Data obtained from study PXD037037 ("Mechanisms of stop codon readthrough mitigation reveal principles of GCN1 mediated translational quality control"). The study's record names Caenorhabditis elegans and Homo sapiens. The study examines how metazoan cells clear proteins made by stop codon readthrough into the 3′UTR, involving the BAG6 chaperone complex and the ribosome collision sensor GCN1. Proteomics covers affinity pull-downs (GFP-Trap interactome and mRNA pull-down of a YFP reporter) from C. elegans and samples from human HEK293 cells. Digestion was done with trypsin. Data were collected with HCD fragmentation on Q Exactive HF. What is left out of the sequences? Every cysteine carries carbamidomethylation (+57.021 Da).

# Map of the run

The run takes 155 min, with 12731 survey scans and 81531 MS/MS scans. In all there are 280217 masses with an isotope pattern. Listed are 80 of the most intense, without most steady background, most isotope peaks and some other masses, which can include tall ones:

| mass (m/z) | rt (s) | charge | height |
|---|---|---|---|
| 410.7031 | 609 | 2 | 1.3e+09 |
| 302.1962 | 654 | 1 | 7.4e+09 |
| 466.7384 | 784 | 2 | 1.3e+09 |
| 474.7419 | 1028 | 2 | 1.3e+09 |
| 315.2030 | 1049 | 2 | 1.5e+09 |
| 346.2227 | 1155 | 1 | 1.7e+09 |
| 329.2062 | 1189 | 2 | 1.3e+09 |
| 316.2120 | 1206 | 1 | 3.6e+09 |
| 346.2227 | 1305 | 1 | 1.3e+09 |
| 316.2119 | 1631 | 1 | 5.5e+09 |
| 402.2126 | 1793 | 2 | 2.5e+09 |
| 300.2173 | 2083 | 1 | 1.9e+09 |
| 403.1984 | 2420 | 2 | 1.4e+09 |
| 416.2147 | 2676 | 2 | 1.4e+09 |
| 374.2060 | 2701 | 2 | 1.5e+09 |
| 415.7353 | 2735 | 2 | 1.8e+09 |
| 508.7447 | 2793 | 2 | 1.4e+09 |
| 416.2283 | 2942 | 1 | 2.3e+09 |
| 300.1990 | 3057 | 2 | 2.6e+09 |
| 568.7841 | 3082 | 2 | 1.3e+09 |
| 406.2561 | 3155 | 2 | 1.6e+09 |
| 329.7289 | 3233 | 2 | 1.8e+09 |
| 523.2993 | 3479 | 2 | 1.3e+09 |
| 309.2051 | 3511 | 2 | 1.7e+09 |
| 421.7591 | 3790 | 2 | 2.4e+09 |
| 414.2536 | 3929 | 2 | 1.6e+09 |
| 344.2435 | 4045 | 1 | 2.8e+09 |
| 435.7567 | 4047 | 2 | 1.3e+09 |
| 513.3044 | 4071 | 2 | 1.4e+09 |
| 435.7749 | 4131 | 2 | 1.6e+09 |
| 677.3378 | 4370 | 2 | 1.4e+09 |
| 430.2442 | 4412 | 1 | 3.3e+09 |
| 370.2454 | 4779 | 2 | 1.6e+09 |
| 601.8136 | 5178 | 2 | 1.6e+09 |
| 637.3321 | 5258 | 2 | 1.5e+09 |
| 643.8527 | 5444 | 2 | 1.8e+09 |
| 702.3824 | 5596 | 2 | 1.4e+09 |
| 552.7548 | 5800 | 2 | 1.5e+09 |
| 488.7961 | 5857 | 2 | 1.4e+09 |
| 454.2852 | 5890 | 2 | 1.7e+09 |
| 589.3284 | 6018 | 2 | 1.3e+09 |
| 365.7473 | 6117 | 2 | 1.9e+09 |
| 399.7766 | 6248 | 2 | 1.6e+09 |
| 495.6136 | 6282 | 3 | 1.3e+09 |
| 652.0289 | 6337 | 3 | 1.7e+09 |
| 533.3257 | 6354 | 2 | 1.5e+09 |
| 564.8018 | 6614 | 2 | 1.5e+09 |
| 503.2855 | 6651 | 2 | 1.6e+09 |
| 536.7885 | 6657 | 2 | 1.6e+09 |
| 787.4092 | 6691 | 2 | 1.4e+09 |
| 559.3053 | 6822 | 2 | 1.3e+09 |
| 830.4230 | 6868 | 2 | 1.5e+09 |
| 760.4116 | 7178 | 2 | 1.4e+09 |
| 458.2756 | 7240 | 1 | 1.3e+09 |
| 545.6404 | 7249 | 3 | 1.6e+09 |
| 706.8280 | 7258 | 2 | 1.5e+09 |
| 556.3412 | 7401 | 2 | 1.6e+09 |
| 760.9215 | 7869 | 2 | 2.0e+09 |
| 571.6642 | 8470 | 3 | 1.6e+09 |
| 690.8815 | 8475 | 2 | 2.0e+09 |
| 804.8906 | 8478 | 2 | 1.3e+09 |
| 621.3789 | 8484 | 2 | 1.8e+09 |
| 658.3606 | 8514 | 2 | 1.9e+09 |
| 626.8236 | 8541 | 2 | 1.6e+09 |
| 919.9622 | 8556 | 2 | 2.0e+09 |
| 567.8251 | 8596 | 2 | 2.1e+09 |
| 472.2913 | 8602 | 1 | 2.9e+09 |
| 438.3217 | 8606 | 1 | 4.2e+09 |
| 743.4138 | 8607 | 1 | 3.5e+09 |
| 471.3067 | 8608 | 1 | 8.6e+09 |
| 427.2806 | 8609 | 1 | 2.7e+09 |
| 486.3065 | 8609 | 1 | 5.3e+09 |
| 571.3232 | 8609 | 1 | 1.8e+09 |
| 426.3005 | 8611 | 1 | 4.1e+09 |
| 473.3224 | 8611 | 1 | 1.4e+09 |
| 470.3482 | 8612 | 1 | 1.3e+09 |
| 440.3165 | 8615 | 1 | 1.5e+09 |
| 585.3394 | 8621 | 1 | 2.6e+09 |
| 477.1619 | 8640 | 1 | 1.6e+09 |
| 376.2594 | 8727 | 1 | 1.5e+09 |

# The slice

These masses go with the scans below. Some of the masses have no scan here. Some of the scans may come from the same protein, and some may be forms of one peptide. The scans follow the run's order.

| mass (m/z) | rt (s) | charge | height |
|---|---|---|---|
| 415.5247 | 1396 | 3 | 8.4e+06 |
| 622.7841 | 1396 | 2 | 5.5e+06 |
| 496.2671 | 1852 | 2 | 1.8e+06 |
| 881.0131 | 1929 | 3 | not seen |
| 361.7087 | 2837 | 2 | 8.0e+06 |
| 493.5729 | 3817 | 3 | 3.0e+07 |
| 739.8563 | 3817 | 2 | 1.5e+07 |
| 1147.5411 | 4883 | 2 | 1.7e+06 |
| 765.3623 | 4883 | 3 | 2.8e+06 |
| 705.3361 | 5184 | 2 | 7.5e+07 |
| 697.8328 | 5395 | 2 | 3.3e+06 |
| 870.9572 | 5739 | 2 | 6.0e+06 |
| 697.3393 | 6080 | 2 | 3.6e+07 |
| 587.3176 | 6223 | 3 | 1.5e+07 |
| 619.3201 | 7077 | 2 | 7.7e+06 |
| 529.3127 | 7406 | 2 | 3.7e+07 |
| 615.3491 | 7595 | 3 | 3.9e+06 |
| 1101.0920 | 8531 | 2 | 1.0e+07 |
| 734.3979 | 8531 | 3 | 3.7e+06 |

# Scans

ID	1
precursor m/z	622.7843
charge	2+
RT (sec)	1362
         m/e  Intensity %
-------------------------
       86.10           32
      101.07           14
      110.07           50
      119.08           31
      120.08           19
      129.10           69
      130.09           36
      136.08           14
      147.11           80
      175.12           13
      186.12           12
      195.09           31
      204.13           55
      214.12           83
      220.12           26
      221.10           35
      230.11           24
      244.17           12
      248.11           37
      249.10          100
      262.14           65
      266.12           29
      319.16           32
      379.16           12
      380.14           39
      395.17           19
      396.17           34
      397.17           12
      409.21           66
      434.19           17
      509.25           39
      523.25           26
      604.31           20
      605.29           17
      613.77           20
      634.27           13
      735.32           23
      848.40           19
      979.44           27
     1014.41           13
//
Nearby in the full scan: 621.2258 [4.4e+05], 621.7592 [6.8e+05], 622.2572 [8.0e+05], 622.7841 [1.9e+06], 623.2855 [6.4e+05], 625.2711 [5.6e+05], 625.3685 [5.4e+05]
Suggested sequence: QHMLTAEDDGK (prob. 99%)
From: Up-regulated in Daf-2 domain-containing protein (pud-1.2, G5EET8)
Matched peaks: 249.10 b2-NH3, 147.11 y1, 129.10 y1-H2O, 204.13 y2, 110.07 imm H, 380.14 b3-NH3, 248.11 b2-H2O, 130.09 y1-NH3, 86.10 imm L/I, 319.16 y3, 266.12 b2, 979.44 y9, 735.32 y7, 613.77 parent-H2O 2+, 848.40 y8, 434.19 y4, 101.07 a1, 634.27 y6, 186.12 y2-H2O, 397.17 b3, 379.16 b3-H2O

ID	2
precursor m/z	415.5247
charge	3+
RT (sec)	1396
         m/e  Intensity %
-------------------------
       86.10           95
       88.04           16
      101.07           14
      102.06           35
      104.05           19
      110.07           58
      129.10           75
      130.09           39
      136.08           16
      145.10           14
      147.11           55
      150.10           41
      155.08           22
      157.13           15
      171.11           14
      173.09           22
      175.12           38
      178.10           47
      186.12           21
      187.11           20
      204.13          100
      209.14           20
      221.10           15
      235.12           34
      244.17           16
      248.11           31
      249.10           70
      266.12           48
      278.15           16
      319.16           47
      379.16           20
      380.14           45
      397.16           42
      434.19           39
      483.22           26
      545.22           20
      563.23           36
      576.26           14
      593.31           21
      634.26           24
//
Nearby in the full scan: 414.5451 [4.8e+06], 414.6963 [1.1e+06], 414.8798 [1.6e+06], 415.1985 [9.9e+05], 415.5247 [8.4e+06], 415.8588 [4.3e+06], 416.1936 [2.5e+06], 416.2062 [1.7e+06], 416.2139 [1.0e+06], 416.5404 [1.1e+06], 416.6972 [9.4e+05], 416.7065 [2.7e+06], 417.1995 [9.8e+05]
The same neutral mass as scan 1, in a different charge state. The peaks in common include scan 1's b2, b3, y1, y2, y3, y4 and y6.
Suggested sequence: QHMLTAEDDGK (prob. 99%)
From: Up-regulated in Daf-2 domain-containing protein (pud-1.2, G5EET8)
Matched peaks: 204.13 y2, 86.10 imm L/I, 129.10 y1-H2O, 249.10 b2-NH3, 110.07 imm H, 147.11 y1, 266.12 b2, 319.16 y3, 380.14 b3-NH3, 397.16 b3, 130.09 y1-NH3, 434.19 y4, 563.23 y5, 102.06 imm E, 248.11 b2-H2O, 634.26 y6, 173.09 int(TA), 155.08 int(TA-H2O), 186.12 y2-H2O, 379.16 b3-H2O, 545.22 y5-H2O, 187.11 y2-NH3, 104.05 imm M, 88.04 imm D, 145.10 int(TA-CO), 101.07 a1

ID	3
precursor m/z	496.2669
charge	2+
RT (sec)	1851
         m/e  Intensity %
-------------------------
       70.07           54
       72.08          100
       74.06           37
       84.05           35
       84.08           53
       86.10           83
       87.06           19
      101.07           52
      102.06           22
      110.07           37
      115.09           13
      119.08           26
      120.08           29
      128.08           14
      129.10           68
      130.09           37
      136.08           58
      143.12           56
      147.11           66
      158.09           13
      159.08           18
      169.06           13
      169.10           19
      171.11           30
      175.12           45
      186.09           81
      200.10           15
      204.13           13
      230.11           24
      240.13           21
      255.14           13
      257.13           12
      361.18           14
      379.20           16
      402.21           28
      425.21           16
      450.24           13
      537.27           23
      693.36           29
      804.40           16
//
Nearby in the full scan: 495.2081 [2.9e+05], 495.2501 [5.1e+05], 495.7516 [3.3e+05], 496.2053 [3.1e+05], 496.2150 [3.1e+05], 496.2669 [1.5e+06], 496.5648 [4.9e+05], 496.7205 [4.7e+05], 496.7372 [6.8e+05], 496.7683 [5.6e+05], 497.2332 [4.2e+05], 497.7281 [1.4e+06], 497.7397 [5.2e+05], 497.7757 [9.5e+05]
Suggested sequence: VAQGVSATMK (prob. 99%)
From: Inosine-5'-monophosphate dehydrogenase (T22D1.3, Q9GZH3)
Matched peaks: 72.08 imm V, 129.10 y1-H2O, 147.11 y1, 143.12 a2, 84.08 imm K-NH3, 101.07 imm Q, 130.09 y1-NH3, 74.06 imm T, 84.05 imm Q-NH3, 171.11 b2, 693.36 y7, 402.21 y8-H2O 2+, 537.27 y5, 379.20 y3, 804.40 y8-NH3, 450.24 y4, 257.13 int(AQG)

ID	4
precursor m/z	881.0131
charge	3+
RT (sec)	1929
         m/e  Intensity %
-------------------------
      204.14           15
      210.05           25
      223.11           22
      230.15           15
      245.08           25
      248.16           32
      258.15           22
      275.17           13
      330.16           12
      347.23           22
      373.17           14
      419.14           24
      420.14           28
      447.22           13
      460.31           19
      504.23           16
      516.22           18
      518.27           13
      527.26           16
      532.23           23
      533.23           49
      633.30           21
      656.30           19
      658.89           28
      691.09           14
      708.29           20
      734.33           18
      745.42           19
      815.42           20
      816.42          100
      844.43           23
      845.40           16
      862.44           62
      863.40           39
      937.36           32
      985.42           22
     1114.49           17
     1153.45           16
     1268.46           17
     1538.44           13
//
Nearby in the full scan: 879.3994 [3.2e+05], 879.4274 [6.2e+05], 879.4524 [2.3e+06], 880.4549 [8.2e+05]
Suggested sequence: SYDRADNDSEDEEEDDVEHDQK selected as M+1 (prob. 90%)
From: Chitin-binding domain protein cbd-1 (cbd-1, O45599)
Matched peaks: 937.36 b8, 985.42 y8, 258.15 y2-NH3, 223.11 a2, 708.29 b6, 656.30 y5, 1268.46 b11, 1114.49 y9, 527.26 y4, 1153.45 b10, 504.23 b4-H2O, 373.17 y3-NH3, 275.17 y2

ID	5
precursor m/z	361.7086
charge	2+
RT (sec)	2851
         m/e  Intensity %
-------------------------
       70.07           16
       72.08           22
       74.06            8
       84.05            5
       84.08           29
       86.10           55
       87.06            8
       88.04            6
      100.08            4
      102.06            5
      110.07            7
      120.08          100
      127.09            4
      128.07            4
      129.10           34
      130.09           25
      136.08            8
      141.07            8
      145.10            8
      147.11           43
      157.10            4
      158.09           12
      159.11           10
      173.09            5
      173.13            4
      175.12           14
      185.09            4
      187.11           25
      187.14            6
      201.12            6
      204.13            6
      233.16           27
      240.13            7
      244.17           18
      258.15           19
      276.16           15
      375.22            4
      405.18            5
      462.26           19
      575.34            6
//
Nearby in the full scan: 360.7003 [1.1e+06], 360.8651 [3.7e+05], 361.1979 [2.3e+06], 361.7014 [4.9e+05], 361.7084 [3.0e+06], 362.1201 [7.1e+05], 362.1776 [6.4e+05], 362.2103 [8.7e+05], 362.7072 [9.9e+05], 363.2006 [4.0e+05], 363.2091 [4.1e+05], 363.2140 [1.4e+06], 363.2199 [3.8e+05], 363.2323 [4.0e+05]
Suggested sequence: not identified

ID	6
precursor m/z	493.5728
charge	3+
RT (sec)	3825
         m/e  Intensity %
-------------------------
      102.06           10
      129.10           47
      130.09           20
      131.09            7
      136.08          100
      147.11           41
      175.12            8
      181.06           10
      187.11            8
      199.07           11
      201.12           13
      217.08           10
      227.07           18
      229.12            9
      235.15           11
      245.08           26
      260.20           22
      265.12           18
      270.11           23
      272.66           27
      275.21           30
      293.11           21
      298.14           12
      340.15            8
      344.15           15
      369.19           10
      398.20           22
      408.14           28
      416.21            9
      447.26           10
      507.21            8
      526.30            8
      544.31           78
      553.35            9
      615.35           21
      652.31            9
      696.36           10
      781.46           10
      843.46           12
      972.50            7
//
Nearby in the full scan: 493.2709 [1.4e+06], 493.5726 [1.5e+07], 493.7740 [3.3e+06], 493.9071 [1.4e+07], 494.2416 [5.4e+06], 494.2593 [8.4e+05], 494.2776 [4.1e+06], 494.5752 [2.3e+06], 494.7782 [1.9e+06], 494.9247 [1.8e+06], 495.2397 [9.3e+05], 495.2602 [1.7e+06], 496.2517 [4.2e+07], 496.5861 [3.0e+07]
Suggested sequence: EDVYEDLAPGDKK (prob. 99%)
From: Lipoprotein (C17F3.1, O44946)
Matched peaks: 136.08 imm Y, 544.31 y5, 129.10 y1-H2O, 147.11 y1, 275.21 y2, 408.14 int(YED), 272.66 y5 2+, 245.08 b2, 270.11 int(PGD), 398.20 int(PGDK), 615.35 y6, 293.11 int(YE), 130.09 y1-NH3, 265.12 int(YE-CO), 227.07 b2-H2O, 344.15 b3, 201.12 int(DL-CO), 843.46 y8, 102.06 a1, 447.26 y4, 217.08 a2, 229.12 int(DL), 507.21 b4, 526.30 y5-H2O, 187.11 y3-NH3 2+, 972.50 y9

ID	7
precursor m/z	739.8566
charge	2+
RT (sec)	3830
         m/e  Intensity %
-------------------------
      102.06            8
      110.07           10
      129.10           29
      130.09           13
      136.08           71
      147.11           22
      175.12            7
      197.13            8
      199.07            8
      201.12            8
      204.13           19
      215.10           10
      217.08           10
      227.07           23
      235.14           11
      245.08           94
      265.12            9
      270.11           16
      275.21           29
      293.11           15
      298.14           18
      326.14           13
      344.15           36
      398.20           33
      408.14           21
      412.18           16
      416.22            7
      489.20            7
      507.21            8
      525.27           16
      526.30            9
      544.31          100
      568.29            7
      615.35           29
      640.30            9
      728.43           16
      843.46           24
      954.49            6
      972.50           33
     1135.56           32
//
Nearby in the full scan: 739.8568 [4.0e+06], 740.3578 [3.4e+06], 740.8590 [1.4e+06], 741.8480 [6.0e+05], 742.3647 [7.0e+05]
Same neutral mass as scan 6, at another charge and at about the same time. Recurring here: that scan's b3, b4, y1, y2, y5, y6, y8 and y9.
Suggested sequence: EDVYEDLAPGDKK (prob. 99%)
From: Lipoprotein (C17F3.1, O44946)
Matched peaks: 544.31 y5, 245.08 b2, 136.08 imm Y, 344.15 b3, 398.20 int(PGDK), 972.50 y9, 1135.56 y10, 129.10 y1-H2O, 615.35 y6, 275.21 y2, 843.46 y8, 227.07 b2-H2O, 147.11 y1, 408.14 int(YED), 728.43 y7, 270.11 int(PGD), 293.11 int(YE), 130.09 y1-NH3, 326.14 b3-H2O, 217.08 a2, 215.10 int(DV), 526.30 y5-H2O, 265.12 int(YE-CO), 507.21 b4, 102.06 a1, 489.20 b4-H2O, 568.29 y10 2+, 954.49 y9-H2O

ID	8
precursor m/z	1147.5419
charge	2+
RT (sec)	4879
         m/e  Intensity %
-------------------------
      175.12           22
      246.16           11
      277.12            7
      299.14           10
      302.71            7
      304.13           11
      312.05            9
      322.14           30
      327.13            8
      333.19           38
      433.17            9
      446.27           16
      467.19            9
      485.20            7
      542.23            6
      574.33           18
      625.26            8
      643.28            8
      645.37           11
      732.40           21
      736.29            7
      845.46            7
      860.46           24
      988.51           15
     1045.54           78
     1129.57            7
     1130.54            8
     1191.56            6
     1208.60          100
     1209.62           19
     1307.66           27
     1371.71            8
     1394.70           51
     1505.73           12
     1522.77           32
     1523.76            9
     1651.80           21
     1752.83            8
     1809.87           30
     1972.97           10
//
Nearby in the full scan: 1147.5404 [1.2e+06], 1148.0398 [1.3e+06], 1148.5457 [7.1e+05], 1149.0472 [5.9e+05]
Suggested sequence: SAYYGTEQSVYGQQSAQISAR (prob. 99%)
From: Chitin-binding domain protein cbd-1 (cbd-1, O45599)
Matched peaks: 1208.60 y11, 1045.54 y10, 1394.70 y13, 333.19 y3, 1522.77 y14, 322.14 b3, 1809.87 y17, 1307.66 y12, 860.46 y8, 175.12 y1, 732.40 y7, 1651.80 y15, 574.33 y5, 446.27 y4, 988.51 y9, 1505.73 y14-NH3, 246.16 y2, 645.37 y6, 304.13 b3-H2O, 1972.97 y18, 467.19 b4-H2O, 625.26 b6-H2O, 1752.83 y16, 643.28 b6, 485.20 b4, 1191.56 y11-NH3, 542.23 b5

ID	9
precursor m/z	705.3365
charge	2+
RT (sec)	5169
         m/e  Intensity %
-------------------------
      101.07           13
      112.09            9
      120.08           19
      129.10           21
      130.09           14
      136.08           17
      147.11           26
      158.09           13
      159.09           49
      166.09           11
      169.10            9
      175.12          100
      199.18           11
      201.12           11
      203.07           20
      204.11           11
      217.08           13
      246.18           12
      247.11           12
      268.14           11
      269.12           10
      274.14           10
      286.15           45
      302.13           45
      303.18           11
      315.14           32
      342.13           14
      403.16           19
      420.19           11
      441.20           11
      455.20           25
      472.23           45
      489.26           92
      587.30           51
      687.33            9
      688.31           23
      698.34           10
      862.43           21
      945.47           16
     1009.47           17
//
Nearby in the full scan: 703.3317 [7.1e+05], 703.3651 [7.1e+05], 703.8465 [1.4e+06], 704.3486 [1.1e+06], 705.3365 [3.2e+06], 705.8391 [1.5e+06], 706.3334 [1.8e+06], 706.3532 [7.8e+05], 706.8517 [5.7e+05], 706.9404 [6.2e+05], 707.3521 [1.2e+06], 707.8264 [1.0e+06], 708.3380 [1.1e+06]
Suggested sequence: SDVVM[Oxidation]FQPDEVK (prob. 99%)
From: Up-regulated in Daf-2 domain-containing protein (pud-1.2, G5EET8)
Matched peaks: 587.30 y5, 302.13 b3, 147.11 y1, 862.43 y7, 129.10 y1-H2O, 203.07 b2, 120.08 imm F, 1009.47 y8, 945.47 y8-CH4SO, 130.09 y1-NH3, 342.13 int(PDE), 101.07 imm Q, 246.18 y2, 441.20 int(PDEV), 274.14 a3, 698.34 y6-NH3

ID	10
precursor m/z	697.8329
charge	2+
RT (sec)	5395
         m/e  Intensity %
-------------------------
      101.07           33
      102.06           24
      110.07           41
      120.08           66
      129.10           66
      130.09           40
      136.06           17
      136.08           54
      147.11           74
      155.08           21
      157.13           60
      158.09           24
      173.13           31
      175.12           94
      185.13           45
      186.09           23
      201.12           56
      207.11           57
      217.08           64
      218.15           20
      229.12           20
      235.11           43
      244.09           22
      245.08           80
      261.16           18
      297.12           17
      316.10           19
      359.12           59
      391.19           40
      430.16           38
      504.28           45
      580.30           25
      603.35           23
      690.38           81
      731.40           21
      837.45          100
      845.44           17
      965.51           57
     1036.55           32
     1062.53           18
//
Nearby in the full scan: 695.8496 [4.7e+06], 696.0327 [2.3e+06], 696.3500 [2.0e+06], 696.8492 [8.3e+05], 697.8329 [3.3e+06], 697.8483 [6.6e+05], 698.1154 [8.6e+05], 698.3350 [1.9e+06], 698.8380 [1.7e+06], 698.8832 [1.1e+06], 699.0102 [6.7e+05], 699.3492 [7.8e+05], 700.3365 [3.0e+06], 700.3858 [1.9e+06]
Suggested sequence: DENAQFSVITDR (prob. 99%)
From: Alpha-mannosidase (aman-1, Q20829)
Matched peaks: 837.45 y7, 175.12 y1, 690.38 y6, 245.08 b2, 120.08 imm F, 217.08 a2, 359.12 b3, 207.11 int(FS-CO), 965.51 y8, 504.28 y4, 235.11 int(FS), 391.19 y3, 430.16 b4, 101.07 imm Q, 1036.55 y9, 158.09 y1-NH3, 102.06 imm E, 186.09 int(NA), 603.35 y5, 244.09 int(EN)

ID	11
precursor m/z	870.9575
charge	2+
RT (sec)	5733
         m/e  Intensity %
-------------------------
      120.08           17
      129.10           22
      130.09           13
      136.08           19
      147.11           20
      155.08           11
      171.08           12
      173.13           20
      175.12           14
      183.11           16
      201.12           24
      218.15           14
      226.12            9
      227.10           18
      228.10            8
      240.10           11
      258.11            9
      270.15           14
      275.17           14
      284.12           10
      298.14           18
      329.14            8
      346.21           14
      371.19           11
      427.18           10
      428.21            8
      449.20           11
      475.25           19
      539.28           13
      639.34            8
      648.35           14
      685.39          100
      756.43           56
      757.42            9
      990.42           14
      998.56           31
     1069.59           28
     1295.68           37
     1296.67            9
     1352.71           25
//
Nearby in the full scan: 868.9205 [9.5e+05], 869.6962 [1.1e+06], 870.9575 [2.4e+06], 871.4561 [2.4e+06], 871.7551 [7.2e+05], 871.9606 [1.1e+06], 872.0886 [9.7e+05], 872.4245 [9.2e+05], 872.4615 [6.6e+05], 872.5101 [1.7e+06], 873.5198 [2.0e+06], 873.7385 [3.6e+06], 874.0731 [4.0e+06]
Suggested sequence: VTSTGPEAELAPIEQAK (prob. 99%)
From: Probable-ribose 5-phosphate isomerase (rpia-1, P41994)
Matched peaks: 685.39 y6, 756.43 y7, 1295.68 y12, 998.56 y9, 1069.59 y10, 1352.71 y13, 201.12 b2, 129.10 y1-H2O, 147.11 y1, 173.13 a2, 475.25 y4, 298.14 int(PEA), 227.10 int(PE), 183.11 b2-H2O, 648.35 y12 2+, 346.21 y3, 270.15 b3-H2O, 218.15 y2, 130.09 y1-NH3, 539.28 int(PIEQA), 155.08 int(GP), 371.19 b4-H2O, 240.10 int(EQ-H2O), 284.12 int(GPE), 427.18 int(PEAE), 258.11 int(EQ), 639.34 y12-H2O 2+, 428.21 b5-H2O, 329.14 int(EQA)

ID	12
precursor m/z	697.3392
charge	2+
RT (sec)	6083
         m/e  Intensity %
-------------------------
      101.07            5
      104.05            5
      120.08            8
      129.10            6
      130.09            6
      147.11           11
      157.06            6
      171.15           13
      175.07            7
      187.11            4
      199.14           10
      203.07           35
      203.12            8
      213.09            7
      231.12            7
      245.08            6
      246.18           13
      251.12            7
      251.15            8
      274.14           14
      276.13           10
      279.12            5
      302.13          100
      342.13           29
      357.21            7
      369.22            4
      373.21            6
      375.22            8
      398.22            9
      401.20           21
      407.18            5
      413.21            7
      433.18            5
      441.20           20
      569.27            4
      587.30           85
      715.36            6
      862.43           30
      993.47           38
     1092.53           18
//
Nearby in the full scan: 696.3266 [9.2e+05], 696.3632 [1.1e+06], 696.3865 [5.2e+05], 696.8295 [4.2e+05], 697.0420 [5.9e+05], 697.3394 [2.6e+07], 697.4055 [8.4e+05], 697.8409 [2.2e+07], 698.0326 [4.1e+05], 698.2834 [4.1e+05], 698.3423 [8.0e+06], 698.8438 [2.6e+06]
Compared with scan 9, this peptide measures about 15.99 Da lighter. Recurring here: scan 9's b2, b3, y1, y2, y5 and y7. Moved by the same mass: scan 9's y8 to 993.47.
Suggested sequence: SDVVMFQPDEVK (prob. 99%)
From: Up-regulated in Daf-2 domain-containing protein (pud-1.2, G5EET8)
Matched peaks: 302.13 b3, 587.30 y5, 993.47 y8, 203.07 b2, 862.43 y7, 342.13 int(PDE), 401.20 b4, 441.20 int(PDEV), 1092.53 y9, 274.14 a3, 246.18 y2, 171.15 int(VV-CO), 147.11 y1, 276.13 int(FQ), 199.14 int(VV), 375.22 y3, 120.08 imm F, 203.12 int(VM-CO), 357.21 y3-H2O, 213.09 int(PD), 231.12 int(VM), 251.12 int(MF-CO), 175.07 a2, 245.08 int(DE), 373.21 a4, 130.09 y1-NH3, 129.10 y1-H2O, 715.36 y6, 104.05 imm M, 101.07 imm Q, 279.12 int(MF), 407.18 int(MFQ)

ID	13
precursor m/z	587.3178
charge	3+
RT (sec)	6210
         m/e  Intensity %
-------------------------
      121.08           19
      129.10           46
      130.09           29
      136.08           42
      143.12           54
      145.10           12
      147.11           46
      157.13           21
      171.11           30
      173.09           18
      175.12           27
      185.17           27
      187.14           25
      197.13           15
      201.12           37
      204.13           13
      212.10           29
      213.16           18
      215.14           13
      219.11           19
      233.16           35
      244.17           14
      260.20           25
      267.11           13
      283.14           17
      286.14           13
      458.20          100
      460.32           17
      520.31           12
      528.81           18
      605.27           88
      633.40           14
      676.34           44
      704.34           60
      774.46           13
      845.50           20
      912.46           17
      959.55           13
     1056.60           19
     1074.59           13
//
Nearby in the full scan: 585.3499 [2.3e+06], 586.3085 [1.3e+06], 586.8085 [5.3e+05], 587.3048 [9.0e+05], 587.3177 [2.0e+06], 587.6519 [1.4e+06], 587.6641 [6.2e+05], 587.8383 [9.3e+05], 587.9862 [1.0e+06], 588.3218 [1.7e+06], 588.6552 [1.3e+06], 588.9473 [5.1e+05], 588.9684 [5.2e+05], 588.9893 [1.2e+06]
Suggested sequence: RADDFVPNANTVTVLK (prob. 99%)
From: TraB domain-containing protein (CELE_F38A5.2, H2KZA2)
Matched peaks: 458.20 b4, 605.27 b5, 704.34 b6, 129.10 y1-H2O, 147.11 y1, 676.34 a6, 201.12 int(TV), 212.10 int(PN), 130.09 y1-NH3, 185.17 int(VL-CO), 260.20 y2, 845.50 y8, 1056.60 y10, 213.16 int(VL), 528.81 y10 2+, 283.14 int(PNA), 460.32 y4, 197.13 int(VP), 959.55 y9

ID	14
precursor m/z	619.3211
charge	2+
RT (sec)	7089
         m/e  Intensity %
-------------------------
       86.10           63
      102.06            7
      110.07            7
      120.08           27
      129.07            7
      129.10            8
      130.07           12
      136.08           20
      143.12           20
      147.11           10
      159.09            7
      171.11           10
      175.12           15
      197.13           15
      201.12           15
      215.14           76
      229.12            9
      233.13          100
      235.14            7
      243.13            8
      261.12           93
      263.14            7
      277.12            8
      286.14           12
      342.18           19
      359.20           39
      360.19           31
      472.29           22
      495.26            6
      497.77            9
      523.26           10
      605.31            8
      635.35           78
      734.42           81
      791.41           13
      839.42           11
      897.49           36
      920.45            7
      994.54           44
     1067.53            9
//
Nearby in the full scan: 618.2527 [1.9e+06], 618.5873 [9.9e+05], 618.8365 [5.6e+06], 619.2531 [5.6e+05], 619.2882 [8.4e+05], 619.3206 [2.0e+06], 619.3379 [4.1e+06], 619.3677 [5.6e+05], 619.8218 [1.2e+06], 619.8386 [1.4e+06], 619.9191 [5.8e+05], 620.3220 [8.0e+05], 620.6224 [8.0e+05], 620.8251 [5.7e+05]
Suggested sequence: AVFESVAEVMR (prob. 90%)
From: Probable adenylate kinase isoenzyme ZK673.2 (ZK673.2, Q09629)
Matched peaks: 120.08 imm F, 143.12 a2, 175.12 y1, 791.41 y7, 171.11 b2, 1067.53 y9, 605.31 y5, 102.06 imm E, 920.45 y8

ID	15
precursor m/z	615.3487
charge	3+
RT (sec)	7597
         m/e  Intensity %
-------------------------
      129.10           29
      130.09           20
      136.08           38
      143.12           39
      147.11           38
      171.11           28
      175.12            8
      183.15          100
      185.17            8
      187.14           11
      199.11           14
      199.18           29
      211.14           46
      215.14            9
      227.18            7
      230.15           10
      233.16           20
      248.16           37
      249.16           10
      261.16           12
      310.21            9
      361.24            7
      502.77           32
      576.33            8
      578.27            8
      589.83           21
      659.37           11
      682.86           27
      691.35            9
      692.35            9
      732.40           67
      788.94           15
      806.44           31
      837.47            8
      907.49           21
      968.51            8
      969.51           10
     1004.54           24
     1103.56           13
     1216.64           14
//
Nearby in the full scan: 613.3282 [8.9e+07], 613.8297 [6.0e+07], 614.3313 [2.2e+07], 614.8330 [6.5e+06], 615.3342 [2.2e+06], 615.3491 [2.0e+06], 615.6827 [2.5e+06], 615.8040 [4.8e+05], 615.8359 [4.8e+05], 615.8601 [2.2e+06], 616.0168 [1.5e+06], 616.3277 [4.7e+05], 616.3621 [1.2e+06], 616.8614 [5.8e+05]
Suggested sequence: GIPIVADGGIRDVGYITK (prob. 90%)
From: Inosine-5'-monophosphate dehydrogenase (T22D1.3, Q9GZH3)
Matched peaks: 183.15 int(IP-CO), 732.40 y14 2+, 211.14 int(IP), 143.12 a2, 136.08 imm Y, 147.11 y1, 248.16 y2, 129.10 y1-H2O, 171.11 b2, 682.86 y13 2+, 589.83 y11 2+, 130.09 y1-NH3, 788.94 y15 2+, 187.14 int(IT-CO), 230.15 y2-H2O, 310.21 int(PIV), 215.14 int(IT), 837.47 y16 2+, 361.24 y3

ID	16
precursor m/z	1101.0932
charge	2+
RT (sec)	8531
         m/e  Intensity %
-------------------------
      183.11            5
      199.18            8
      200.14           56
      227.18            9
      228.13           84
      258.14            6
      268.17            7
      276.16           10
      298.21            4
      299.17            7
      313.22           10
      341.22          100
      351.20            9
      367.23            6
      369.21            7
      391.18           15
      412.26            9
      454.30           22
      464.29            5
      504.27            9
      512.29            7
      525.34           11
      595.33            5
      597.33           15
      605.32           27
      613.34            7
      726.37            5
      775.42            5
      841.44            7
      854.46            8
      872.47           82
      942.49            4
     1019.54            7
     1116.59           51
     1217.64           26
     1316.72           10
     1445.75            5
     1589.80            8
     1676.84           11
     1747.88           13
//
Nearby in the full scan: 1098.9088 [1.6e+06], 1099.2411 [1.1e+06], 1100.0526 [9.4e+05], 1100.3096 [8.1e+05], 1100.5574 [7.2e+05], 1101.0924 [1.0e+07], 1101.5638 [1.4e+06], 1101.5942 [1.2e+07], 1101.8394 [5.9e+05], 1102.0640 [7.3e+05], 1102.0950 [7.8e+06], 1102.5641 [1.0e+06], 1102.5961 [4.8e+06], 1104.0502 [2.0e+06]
Suggested sequence: NILIASGSEVTPFPGITIDEK (prob. 99%)
From: Dihydrolipoyl dehydrogenase, mitochondrial (dld-1, O17953)
Matched peaks: 341.22 b3, 228.13 b2, 872.47 y8, 200.14 a2, 1116.59 y10, 605.32 y5, 1217.64 y11, 454.30 b4, 391.18 y3, 597.33 int(PGITID), 1747.88 y17, 1676.84 y16, 525.34 b5, 313.22 a3, 1316.72 y12, 276.16 y2, 227.18 int(IL), 504.27 y4, 854.46 y8-H2O, 1589.80 y15, 199.18 int(IL-CO), 613.34 int(PFPGIT), 369.21 int(PGIT), 268.17 int(PGI), 512.29 int(PFPGI), 1019.54 y9, 258.14 y2-H2O, 775.42 y7, 1445.75 y13, 298.21 int(LIA)

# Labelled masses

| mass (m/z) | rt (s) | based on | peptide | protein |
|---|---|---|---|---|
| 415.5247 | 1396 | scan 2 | QHMLTAEDDGK | pud-1.2 |
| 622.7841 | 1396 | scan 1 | QHMLTAEDDGK | pud-1.2 |
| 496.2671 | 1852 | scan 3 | VAQGVSATMK | T22D1.3 |
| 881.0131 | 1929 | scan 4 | SYDRADNDSEDEEEDDVEHDQK selected as M+1 | cbd-1 |
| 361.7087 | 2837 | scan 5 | unlabelled | - |
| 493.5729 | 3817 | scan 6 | EDVYEDLAPGDKK | C17F3.1 |
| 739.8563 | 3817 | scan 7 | EDVYEDLAPGDKK | C17F3.1 |
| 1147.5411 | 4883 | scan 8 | SAYYGTEQSVYGQQSAQISAR | cbd-1 |
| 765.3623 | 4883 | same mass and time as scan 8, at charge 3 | SAYYGTEQSVYGQQSAQISAR | cbd-1 |
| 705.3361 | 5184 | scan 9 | SDVVM[Oxidation]FQPDEVK | pud-1.2 |
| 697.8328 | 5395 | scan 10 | DENAQFSVITDR | aman-1 |
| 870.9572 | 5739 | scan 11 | VTSTGPEAELAPIEQAK | rpia-1 |
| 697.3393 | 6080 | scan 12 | SDVVMFQPDEVK | pud-1.2 |
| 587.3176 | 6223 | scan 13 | RADDFVPNANTVTVLK | TraB domain-containing protein (H2KZA2) |
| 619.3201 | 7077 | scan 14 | AVFESVAEVMR | ZK673.2 |
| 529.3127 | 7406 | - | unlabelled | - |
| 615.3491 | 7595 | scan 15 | GIPIVADGGIRDVGYITK | T22D1.3 |
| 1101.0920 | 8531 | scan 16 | NILIASGSEVTPFPGITIDEK | dld-1 |
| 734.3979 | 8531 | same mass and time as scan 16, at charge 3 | NILIASGSEVTPFPGITIDEK | dld-1 |

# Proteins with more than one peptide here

- Scans 1, 2, 9 and 12: 2 peptides of Up-regulated in Daf-2 domain-containing protein (pud-1.2, G5EET8). These scans cover residues 43-54 and 114-124 of its 151 residues.
- Scans 3 and 15: 2 peptides of Inosine-5'-monophosphate dehydrogenase (T22D1.3, Q9GZH3). These scans cover residues 376-393 and 459-468 of its 534 residues.
- Scans 4 and 8: 2 peptides of Chitin-binding domain protein cbd-1 (cbd-1, O45599). These scans cover residues 541-561 and 1010-1031 of its 1319 residues.